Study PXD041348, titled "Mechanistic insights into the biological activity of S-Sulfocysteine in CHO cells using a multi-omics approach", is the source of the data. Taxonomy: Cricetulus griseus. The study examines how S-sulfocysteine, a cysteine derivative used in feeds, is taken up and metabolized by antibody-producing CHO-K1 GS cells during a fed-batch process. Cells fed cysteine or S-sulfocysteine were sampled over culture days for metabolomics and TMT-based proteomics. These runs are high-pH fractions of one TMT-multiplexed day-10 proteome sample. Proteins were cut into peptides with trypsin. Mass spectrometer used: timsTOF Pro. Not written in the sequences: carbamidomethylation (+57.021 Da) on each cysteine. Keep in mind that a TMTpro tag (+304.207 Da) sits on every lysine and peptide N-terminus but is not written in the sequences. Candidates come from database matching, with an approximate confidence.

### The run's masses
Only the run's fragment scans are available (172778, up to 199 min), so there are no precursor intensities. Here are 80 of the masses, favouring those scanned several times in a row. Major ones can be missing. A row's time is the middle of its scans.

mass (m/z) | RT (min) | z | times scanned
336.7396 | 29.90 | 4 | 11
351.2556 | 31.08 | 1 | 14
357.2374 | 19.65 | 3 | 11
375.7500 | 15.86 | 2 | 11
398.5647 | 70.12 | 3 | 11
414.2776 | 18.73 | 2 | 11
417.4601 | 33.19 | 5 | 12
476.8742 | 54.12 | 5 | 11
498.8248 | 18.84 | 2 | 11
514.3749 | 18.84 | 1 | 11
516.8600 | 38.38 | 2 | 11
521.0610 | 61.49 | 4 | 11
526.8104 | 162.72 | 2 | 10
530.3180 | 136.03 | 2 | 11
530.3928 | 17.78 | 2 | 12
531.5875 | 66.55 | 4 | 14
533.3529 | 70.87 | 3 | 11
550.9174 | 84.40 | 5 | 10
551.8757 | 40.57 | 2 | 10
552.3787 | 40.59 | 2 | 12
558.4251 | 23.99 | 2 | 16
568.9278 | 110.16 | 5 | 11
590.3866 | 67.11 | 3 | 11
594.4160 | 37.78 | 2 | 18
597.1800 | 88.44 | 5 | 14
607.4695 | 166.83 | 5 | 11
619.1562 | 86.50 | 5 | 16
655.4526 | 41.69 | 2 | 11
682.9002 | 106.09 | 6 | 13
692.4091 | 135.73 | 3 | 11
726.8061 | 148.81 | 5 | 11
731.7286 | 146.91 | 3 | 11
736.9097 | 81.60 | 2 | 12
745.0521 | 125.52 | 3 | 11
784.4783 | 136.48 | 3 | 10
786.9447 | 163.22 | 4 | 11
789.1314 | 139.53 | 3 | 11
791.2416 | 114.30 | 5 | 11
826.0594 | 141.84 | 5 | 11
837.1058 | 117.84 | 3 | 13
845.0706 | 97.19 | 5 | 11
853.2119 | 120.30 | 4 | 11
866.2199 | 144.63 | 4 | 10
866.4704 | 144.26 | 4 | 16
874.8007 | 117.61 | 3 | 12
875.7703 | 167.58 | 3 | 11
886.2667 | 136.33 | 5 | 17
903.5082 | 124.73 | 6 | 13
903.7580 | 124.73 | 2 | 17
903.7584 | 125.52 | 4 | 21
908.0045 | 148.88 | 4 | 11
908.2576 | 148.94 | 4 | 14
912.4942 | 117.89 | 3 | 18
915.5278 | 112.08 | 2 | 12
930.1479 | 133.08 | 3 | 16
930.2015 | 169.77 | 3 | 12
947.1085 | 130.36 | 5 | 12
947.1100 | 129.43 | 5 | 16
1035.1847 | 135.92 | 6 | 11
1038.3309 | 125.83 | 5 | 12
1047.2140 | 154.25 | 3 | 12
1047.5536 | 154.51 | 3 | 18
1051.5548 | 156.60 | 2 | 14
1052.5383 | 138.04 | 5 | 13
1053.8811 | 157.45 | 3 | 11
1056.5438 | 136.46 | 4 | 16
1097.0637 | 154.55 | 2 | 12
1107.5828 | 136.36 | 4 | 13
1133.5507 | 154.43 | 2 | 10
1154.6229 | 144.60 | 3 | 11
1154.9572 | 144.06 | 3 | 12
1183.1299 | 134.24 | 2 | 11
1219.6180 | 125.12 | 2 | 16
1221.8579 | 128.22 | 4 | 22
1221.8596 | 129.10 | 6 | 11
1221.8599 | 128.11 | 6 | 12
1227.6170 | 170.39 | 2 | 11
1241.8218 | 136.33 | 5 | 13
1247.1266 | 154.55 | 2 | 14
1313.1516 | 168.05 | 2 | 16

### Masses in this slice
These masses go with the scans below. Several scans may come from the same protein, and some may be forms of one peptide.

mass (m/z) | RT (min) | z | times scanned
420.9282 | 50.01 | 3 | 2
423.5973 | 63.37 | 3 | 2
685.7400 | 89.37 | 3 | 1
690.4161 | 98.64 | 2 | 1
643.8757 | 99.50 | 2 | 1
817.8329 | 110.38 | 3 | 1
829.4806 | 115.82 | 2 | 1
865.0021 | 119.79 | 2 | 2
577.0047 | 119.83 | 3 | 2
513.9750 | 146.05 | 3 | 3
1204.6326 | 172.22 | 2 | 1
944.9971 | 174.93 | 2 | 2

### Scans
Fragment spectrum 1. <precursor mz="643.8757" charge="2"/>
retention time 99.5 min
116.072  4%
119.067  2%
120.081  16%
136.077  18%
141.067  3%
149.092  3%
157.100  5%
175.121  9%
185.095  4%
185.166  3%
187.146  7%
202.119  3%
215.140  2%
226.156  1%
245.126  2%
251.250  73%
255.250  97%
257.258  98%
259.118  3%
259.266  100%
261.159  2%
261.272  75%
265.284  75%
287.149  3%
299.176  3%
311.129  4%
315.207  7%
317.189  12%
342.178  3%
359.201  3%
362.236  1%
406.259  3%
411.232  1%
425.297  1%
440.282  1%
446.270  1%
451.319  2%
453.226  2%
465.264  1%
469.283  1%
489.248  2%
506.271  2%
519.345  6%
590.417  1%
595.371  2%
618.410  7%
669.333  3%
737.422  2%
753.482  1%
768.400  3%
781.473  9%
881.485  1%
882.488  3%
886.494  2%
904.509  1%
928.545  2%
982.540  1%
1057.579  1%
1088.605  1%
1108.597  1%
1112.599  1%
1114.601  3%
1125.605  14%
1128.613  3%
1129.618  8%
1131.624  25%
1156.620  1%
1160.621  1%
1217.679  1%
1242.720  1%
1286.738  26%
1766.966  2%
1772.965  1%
Identified fragments:
| m/z | ion |
|---|---|
| 175.121 | y1 |
| 359.201 | y3 |
| 506.271 | y4 |
| 669.333 | y5 |
| 768.400 | y6 |
| 881.485 | y7 |
| 406.259 | b1 |
| 519.345 | b2 |
| 618.410 | b3 |
| 781.473 | b4 |
| 928.545 | b5 |
| 245.126 | y2-NH3 |
| 342.178 | y3-NH3 |
| 489.248 | y4-NH3 |
| 590.417 | a3 |
| 753.482 | a4 |
| 1286.738 | prec |
| 120.081 | immonium F |
| 136.077 | immonium Y |
First choice: TIVYFPSR (fairly confident)

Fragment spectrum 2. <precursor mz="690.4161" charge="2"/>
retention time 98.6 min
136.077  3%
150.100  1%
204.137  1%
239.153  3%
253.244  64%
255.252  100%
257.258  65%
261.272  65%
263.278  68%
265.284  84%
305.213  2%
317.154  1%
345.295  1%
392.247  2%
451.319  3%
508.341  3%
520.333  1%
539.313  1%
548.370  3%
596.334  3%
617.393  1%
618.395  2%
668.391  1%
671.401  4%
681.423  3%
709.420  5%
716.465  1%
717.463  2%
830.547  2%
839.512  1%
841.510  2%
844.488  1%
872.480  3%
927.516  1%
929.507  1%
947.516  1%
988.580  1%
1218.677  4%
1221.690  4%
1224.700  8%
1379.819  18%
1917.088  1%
Identified fragments:
| m/z | ion |
|---|---|
| 451.319 | y1 |
| 508.341 | y2 |
| 671.401 | y3 |
| 841.510 | y5 |
| 988.580 | y6 |
| 392.247 | b1 |
| 539.313 | b2 |
| 596.334 | b3 |
| 709.420 | b4 |
| 872.480 | b5 |
| 929.507 | b6 |
| 681.423 | a4 |
| 844.488 | a5 |
| 1379.819 | prec |
| 136.077 | immonium Y |
| 305.213 | tag ion |
First choice: SFGLYGK (fairly confident)

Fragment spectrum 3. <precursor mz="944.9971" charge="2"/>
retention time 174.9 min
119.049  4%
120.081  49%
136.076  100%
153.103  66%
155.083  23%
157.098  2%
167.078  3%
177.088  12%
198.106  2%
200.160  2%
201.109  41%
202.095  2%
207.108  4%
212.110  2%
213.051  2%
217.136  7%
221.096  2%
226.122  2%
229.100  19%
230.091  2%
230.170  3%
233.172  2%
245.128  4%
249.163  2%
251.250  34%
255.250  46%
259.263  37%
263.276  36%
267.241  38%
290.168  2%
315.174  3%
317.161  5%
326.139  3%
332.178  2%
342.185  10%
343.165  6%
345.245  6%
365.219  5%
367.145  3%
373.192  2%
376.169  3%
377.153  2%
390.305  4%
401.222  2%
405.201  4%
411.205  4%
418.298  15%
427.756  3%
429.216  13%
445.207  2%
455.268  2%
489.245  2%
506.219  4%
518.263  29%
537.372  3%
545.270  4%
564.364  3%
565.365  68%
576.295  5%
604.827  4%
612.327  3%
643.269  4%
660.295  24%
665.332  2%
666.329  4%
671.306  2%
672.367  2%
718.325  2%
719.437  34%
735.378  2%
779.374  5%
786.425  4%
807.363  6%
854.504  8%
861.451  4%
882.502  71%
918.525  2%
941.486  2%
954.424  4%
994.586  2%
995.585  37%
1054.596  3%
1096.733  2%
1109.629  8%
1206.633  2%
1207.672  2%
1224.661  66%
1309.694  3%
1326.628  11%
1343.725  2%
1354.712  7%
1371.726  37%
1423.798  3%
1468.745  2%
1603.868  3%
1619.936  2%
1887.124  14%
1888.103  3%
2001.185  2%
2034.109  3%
Identified fragments:
| m/z | ion |
|---|---|
| 177.088 | y2 |
| 290.168 | y3 |
| 518.263 | y5 |
| 665.332 | y6 |
| 418.298 | b1 |
| 565.365 | b2 |
| 719.437 | b4 |
| 882.502 | b5 |
| 995.585 | b6 |
| 1109.629 | b7 |
| 1224.661 | b8 |
| 1371.726 | b9 |
| 390.305 | a1 |
| 537.372 | a2 |
| 854.504 | a5 |
| 1343.725 | a9 |
| 155.083 | internal-PG |
| 229.100 | internal-PM |
| 245.128 | internal-FP |
| 342.185 | internal-PML |
| 376.169 | internal-FPM |
| 429.216 | internal-PMLS |
| 545.270 | internal-PGYLN |
| 660.295 | internal-PGYLND |
| 120.081 | immonium F |
| 136.076 | immonium Y |
First choice: LFPGYLNDFPMLSA (confident)

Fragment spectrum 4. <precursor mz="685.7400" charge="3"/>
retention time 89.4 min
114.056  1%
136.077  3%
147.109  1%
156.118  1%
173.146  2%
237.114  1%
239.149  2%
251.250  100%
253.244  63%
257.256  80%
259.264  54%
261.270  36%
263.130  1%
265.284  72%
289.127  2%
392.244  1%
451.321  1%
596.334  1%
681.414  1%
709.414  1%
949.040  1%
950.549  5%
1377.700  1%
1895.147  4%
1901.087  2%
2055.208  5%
Against scan 2, the neutral mass is about 675.38 Da heavier. The peaks in common include that scan's b1, b3, b4 and y1.
Identified fragments:
| m/z | ion |
|---|---|
| 451.321 | y1 |
| 392.244 | b1 |
| 596.334 | b3 |
| 709.414 | b4 |
| 681.414 | b7^2+ |
| 2055.208 | prec |
| 136.077 | immonium Y |
First choice: SFGLYGKDQK (fairly confident)

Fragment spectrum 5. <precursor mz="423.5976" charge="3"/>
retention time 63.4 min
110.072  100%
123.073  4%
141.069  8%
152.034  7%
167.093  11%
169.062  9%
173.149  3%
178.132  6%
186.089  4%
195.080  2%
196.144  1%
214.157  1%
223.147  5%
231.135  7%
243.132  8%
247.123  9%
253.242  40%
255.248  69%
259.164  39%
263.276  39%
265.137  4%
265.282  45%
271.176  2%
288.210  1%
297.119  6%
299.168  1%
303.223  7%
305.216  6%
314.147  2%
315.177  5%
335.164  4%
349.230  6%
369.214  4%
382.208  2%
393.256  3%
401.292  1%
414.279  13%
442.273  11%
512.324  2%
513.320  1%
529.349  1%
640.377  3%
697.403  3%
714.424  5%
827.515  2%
Identified fragments:
| m/z | ion |
|---|---|
| 288.210 | y2 |
| 401.292 | y3 |
| 529.349 | y4 |
| 714.424 | y6 |
| 827.515 | y7 |
| 442.273 | b1 |
| 271.176 | y2-NH3 |
| 512.324 | y4-NH3 |
| 640.377 | y5-NH3 |
| 697.403 | y6-NH3 |
| 414.279 | a1 |
| 314.147 | internal-GQQ |
| 110.072 | immonium H |
| 305.216 | tag ion |
First choice: HLGQQLLR (confident)

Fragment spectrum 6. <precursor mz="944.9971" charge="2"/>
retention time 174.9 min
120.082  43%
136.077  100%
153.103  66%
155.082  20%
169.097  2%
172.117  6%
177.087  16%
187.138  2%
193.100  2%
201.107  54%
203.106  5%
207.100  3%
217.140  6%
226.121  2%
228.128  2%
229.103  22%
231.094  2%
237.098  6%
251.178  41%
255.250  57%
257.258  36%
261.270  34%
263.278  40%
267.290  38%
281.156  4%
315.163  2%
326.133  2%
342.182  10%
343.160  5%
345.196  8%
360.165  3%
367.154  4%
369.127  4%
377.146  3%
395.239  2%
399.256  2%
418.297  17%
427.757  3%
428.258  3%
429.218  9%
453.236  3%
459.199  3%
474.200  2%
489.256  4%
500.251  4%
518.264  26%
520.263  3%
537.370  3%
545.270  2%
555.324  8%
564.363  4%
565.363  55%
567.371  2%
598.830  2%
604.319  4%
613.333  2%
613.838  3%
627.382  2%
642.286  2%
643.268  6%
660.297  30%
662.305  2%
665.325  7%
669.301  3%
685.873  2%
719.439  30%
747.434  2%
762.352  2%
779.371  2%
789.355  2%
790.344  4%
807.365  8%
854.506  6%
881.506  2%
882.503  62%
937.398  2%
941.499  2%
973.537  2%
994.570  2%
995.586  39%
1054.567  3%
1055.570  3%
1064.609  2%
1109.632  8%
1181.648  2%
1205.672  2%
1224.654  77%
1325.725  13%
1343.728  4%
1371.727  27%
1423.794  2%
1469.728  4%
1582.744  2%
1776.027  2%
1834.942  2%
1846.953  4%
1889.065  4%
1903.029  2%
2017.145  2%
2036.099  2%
The same precursor as scan 3 and at about the same time. Shared peaks include that scan's b5, b6, b7, b8, b9, y2, y5 and y6.
Identified fragments:
| m/z | ion |
|---|---|
| 177.087 | y2 |
| 518.264 | y5 |
| 665.325 | y6 |
| 418.297 | b1 |
| 565.363 | b2 |
| 719.439 | b4 |
| 882.503 | b5 |
| 995.586 | b6 |
| 1109.632 | b7 |
| 1224.654 | b8 |
| 1371.727 | b9 |
| 500.251 | y5-H2O |
| 762.352 | y7-H2O |
| 537.370 | a2 |
| 854.506 | a5 |
| 1343.728 | a9 |
| 155.082 | internal-PG |
| 342.182 | internal-PML |
| 343.160 | internal-LND |
| 377.146 | internal-NDF |
| 429.218 | internal-PMLS |
| 474.200 | internal-NDFP |
| 545.270 | internal-PGYLN |
| 660.297 | internal-PGYLND |
| 120.082 | immonium F |
| 136.077 | immonium Y |
First choice: LFPGYLNDFPMLSA (confident)

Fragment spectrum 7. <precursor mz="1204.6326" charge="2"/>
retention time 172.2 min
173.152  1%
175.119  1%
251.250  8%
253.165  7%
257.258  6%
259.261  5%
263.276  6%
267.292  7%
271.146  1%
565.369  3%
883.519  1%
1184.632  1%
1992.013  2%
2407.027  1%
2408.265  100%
Identified fragments:
| m/z | ion |
|---|---|
| 175.119 | y1 |
| 1184.632 | y10 |
| 565.369 | b2 |
| 2408.265 | prec |
First choice: LFPGYLNDFPMLSAYVTR (tentative)

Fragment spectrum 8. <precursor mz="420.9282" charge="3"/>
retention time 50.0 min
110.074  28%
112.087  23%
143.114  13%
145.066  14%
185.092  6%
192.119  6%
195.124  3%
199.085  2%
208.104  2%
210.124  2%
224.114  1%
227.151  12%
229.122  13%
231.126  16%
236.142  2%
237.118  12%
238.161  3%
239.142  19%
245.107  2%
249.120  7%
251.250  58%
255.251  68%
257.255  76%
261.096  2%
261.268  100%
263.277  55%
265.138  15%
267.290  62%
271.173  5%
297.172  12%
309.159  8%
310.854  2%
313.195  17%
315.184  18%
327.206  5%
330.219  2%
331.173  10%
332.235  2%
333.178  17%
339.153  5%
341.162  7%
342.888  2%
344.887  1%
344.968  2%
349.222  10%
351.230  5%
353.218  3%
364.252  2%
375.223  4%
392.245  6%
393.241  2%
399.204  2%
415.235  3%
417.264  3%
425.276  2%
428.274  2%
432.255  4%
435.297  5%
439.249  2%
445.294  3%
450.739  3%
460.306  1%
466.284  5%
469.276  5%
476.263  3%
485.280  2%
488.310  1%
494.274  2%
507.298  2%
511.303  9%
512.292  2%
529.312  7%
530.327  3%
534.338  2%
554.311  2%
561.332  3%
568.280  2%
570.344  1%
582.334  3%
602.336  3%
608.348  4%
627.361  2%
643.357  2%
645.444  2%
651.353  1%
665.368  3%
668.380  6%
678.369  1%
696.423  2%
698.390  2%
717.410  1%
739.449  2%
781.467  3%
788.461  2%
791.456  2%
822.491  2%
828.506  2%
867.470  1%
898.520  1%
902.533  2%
Identified fragments: none made
First choice: unidentified

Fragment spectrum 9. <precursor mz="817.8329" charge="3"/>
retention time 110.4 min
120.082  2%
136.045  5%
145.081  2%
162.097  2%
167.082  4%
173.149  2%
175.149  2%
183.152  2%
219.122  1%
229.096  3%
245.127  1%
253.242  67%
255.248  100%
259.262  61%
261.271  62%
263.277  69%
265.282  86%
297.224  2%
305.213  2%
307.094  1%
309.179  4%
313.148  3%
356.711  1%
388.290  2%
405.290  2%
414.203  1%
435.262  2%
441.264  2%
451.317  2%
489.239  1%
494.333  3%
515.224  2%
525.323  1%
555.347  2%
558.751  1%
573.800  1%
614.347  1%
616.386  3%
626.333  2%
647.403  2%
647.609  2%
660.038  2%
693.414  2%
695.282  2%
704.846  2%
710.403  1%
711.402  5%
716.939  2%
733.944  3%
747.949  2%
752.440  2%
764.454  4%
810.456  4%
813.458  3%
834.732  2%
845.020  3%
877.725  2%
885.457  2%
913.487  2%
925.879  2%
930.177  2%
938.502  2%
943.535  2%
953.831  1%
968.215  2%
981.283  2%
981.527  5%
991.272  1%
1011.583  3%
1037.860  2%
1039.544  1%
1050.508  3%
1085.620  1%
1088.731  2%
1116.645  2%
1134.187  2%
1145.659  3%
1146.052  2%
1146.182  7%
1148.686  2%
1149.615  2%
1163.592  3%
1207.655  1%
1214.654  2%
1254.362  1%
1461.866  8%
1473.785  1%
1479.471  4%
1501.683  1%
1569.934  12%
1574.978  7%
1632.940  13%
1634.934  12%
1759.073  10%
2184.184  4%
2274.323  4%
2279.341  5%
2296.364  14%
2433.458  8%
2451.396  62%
Identified fragments:
| m/z | ion |
|---|---|
| 451.317 | y1 |
| 693.414 | y3 |
| 764.454 | y4 |
| 555.347 | b2 |
| 494.333 | b3^2+ |
| 616.386 | b5^2+ |
| 1461.866 | b7 |
| 1574.978 | b8 |
| 1759.073 | b10 |
| 120.082 | immonium F |
| 305.213 | tag ion |
First choice: HLKPFETLLAQNK (fairly confident)

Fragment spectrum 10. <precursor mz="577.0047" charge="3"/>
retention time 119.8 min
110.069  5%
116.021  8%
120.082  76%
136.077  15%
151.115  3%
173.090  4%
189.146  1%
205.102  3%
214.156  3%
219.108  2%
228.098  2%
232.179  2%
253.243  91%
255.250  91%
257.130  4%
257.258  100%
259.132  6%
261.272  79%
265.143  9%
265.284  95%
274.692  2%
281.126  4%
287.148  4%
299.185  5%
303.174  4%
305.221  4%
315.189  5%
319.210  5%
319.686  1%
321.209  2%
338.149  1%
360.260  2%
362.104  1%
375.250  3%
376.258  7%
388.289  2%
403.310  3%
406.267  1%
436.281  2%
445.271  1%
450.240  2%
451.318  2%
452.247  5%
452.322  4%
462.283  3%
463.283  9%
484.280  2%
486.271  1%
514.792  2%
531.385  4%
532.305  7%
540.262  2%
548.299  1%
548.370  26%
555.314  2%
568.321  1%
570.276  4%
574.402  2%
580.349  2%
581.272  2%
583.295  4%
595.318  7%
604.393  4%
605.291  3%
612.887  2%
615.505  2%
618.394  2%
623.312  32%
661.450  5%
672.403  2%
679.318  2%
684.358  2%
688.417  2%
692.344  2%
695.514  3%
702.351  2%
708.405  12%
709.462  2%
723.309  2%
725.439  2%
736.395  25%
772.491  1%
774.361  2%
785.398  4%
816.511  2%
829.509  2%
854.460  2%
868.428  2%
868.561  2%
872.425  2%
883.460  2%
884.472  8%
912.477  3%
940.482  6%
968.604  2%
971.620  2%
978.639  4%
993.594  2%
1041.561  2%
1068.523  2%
Identified fragments:
| m/z | ion |
|---|---|
| 451.318 | y1 |
| 548.370 | y2 |
| 274.692 | y2^2+ |
| 661.450 | y3 |
| 993.594 | y6 |
| 376.258 | b1 |
| 463.283 | b2 |
| 623.312 | b3 |
| 736.395 | b4 |
| 883.460 | b5 |
| 940.482 | b6 |
| 772.491 | y4-NH3 |
| 829.509 | y5-NH3 |
| 445.271 | b2-H2O |
| 595.318 | a3 |
| 708.405 | a4 |
| 120.082 | immonium F |
First choice: ASCLFGQLPK (confident)

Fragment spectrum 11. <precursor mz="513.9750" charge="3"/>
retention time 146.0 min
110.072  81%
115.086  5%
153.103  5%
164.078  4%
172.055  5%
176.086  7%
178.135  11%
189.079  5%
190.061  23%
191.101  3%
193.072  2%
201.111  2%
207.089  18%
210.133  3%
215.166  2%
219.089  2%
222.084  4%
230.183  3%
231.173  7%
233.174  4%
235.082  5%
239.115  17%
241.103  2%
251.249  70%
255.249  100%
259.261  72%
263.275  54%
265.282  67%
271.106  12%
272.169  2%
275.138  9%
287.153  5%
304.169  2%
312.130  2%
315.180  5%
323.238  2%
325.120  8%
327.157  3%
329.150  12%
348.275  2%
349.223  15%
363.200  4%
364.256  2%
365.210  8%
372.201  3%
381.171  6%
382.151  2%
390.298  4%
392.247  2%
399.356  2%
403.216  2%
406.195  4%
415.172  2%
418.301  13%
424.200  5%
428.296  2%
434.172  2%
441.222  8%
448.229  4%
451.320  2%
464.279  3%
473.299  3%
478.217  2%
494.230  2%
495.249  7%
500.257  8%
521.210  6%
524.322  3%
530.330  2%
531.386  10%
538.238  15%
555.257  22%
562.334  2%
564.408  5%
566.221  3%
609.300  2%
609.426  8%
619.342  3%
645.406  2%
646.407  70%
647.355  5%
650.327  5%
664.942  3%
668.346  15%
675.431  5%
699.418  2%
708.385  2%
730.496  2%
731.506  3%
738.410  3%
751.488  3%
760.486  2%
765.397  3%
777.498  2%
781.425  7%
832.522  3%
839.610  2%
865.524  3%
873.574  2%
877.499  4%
Identified fragments:
| m/z | ion |
|---|---|
| 441.222 | y3 |
| 555.257 | y4 |
| 668.346 | y5 |
| 781.425 | y6 |
| 418.301 | b1 |
| 531.386 | b2 |
| 646.407 | b3 |
| 424.200 | y3-NH3 |
| 538.238 | y4-NH3 |
| 650.327 | y5-H2O |
| 877.499 | y7-NH3 |
| 390.298 | a1 |
| 110.072 | immonium H |
First choice: LLDLLLNHER (confident)

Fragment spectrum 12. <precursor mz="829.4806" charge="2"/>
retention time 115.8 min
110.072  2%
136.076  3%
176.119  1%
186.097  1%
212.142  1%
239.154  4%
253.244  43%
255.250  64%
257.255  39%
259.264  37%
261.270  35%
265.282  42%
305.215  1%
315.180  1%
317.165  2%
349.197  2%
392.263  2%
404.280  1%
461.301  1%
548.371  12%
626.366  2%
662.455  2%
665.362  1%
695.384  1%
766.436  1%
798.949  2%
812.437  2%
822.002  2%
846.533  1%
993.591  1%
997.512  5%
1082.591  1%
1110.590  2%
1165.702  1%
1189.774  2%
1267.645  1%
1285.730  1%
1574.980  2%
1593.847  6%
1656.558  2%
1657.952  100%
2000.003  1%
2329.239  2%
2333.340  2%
Identified fragments:
| m/z | ion |
|---|---|
| 548.371 | y2 |
| 846.533 | y5 |
| 993.591 | y6 |
| 665.362 | b3 |
| 812.437 | b4 |
| 997.512 | b6 |
| 1110.590 | b7 |
| 1082.591 | a7 |
| 1657.952 | prec |
| 305.215 | tag ion |
First choice: SCLFGQLPK (tentative)

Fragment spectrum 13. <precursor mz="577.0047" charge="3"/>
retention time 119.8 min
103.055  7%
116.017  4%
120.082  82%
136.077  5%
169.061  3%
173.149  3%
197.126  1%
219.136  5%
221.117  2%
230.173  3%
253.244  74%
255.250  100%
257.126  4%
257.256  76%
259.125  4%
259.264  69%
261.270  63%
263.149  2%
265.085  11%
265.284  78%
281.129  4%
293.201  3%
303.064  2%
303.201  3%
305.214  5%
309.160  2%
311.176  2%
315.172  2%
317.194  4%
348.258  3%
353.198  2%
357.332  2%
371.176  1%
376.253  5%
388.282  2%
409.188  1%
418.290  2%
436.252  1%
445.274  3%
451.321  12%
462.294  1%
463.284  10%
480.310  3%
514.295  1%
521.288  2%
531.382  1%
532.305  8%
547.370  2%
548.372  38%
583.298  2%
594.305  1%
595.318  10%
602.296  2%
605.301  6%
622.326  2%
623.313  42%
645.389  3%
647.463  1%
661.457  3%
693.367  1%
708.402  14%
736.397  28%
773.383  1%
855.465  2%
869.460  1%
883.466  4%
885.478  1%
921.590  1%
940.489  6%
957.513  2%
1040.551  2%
The same precursor as scan 10 and at about the same time. Recurring here: scan 10's b2, b3, b4, b5, b6, y1, y2 and y3.
Identified fragments:
| m/z | ion |
|---|---|
| 451.321 | y1 |
| 548.372 | y2 |
| 661.457 | y3 |
| 376.253 | b1 |
| 463.284 | b2 |
| 623.313 | b3 |
| 736.397 | b4 |
| 883.466 | b5 |
| 940.489 | b6 |
| 445.274 | b2-H2O |
| 605.301 | b3-H2O |
| 348.258 | a1 |
| 595.318 | a3 |
| 708.402 | a4 |
| 120.082 | immonium F |
| 305.214 | tag ion |
First choice: ASCLFGQLPK (confident)

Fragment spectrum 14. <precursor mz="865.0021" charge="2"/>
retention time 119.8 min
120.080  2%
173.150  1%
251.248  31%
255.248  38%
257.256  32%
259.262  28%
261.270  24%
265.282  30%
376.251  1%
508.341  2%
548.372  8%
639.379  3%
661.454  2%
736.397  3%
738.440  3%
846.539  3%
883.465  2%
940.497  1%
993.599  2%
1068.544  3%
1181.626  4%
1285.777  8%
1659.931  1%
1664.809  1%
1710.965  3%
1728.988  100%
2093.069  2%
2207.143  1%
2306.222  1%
Same neutral mass as scan 10, in a different charge state and at about the same time. Recurring here: scan 10's b1, b4, b5, y2, y3 and y6.
Identified fragments:
| m/z | ion |
|---|---|
| 548.372 | y2 |
| 661.454 | y3 |
| 846.539 | y5 |
| 993.599 | y6 |
| 376.251 | b1 |
| 736.397 | b4 |
| 883.465 | b5 |
| 1068.544 | b7 |
| 1181.626 | b8 |
| 1728.988 | prec |
| 120.080 | immonium F |
First choice: ASCLFGQLPK (fairly confident)

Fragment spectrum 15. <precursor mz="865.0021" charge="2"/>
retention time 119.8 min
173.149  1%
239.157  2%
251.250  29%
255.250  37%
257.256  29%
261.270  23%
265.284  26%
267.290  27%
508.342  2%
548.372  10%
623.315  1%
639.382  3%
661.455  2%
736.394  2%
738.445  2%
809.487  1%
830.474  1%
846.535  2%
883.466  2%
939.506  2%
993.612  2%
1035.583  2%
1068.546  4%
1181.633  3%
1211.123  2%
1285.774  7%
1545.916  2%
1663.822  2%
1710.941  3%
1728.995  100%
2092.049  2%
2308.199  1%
Same precursor as scan 14 and at about the same time. Recurring here: scan 14's b4, b5, b7, b8, y2, y3, y5 and y6.
Identified fragments:
| m/z | ion |
|---|---|
| 548.372 | y2 |
| 661.455 | y3 |
| 846.535 | y5 |
| 993.612 | y6 |
| 623.315 | b3 |
| 736.394 | b4 |
| 883.466 | b5 |
| 1068.546 | b7 |
| 1181.633 | b8 |
| 1728.995 | prec |
First choice: ASCLFGQLPK (fairly confident)

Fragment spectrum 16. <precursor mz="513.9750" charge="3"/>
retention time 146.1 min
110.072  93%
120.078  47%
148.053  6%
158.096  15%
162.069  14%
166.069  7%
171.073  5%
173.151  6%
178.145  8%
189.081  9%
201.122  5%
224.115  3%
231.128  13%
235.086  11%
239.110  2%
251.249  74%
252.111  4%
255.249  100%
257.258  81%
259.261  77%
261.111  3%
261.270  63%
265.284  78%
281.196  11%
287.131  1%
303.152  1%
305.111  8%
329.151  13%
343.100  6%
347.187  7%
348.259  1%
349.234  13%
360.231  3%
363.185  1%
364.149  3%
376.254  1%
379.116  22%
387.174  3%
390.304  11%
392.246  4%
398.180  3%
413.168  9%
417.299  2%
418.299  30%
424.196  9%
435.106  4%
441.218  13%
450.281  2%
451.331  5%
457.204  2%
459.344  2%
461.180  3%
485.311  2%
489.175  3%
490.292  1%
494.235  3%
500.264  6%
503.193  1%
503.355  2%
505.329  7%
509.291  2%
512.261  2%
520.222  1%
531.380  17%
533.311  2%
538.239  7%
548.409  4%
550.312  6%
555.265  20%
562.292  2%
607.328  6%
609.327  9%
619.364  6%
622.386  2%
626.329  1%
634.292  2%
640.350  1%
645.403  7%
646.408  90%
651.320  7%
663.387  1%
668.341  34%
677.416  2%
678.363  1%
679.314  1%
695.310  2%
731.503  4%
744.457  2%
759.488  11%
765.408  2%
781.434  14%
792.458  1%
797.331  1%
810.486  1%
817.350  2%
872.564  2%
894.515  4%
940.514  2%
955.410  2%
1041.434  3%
Same precursor as scan 11 and at about the same time. Shared peaks include that scan's b1, b2, b3, y3, y4, y5 and y6.
Identified fragments:
| m/z | ion |
|---|---|
| 441.218 | y3 |
| 555.265 | y4 |
| 668.341 | y5 |
| 781.434 | y6 |
| 894.515 | y7 |
| 418.299 | b1 |
| 531.380 | b2 |
| 646.408 | b3 |
| 759.488 | b4 |
| 872.564 | b5 |
| 287.131 | y2-NH3 |
| 424.196 | y3-NH3 |
| 538.239 | y4-NH3 |
| 651.320 | y5-NH3 |
| 390.304 | a1 |
| 494.235 | internal-LNHE |
| 110.072 | immonium H |
First choice: LLDLLLNHER (confident)

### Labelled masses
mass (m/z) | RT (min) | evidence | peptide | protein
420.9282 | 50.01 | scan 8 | unknown | -
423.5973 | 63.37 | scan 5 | HLGQQLLR | Glutathione S-transferase (A0A9J7FR72)
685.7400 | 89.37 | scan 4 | SFGLYGKDQK | Glutathione S-transferase (A0A9J7FR72)
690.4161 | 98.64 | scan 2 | SFGLYGK | Glutathione S-transferase (A0A9J7FR72)
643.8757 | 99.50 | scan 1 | TIVYFPSR | Glutathione S-transferase (A0A9J7FR72)
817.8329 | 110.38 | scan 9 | HLKPFETLLAQNK | Glutathione S-transferase (A0A9J7FR72)
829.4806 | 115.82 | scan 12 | SCLFGQLPK (only a guess) | Glutathione S-transferase (A0A9J7FR72), if the peptide is right
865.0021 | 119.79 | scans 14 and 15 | ASCLFGQLPK | Glutathione S-transferase (A0A9J7FR72)
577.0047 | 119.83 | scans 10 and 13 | ASCLFGQLPK | Glutathione S-transferase (A0A9J7FR72)
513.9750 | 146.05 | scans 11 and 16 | LLDLLLNHER | Glutathione S-transferase (A0A9J7FR72)
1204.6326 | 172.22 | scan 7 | LFPGYLNDFPMLSAYVTR (uncertain) | Glutathione S-transferase (A0A9J7FR72), if the peptide is right
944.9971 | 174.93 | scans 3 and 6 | LFPGYLNDFPMLSA | Glutathione S-transferase (A0A9J7FR72)

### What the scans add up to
- Scans 1, 2, 3, 4, 5, 6, 9, 10, 11, 13, 14, 15 and 16: 8 peptides of Glutathione S-transferase (LOC100757534, A0A9J7FR72). These scans cover residues 17-24, 58-67, 88-97, 115-122, 138-150 and 168-191 of its 222 residues. Scans 7 and 12 may belong here too.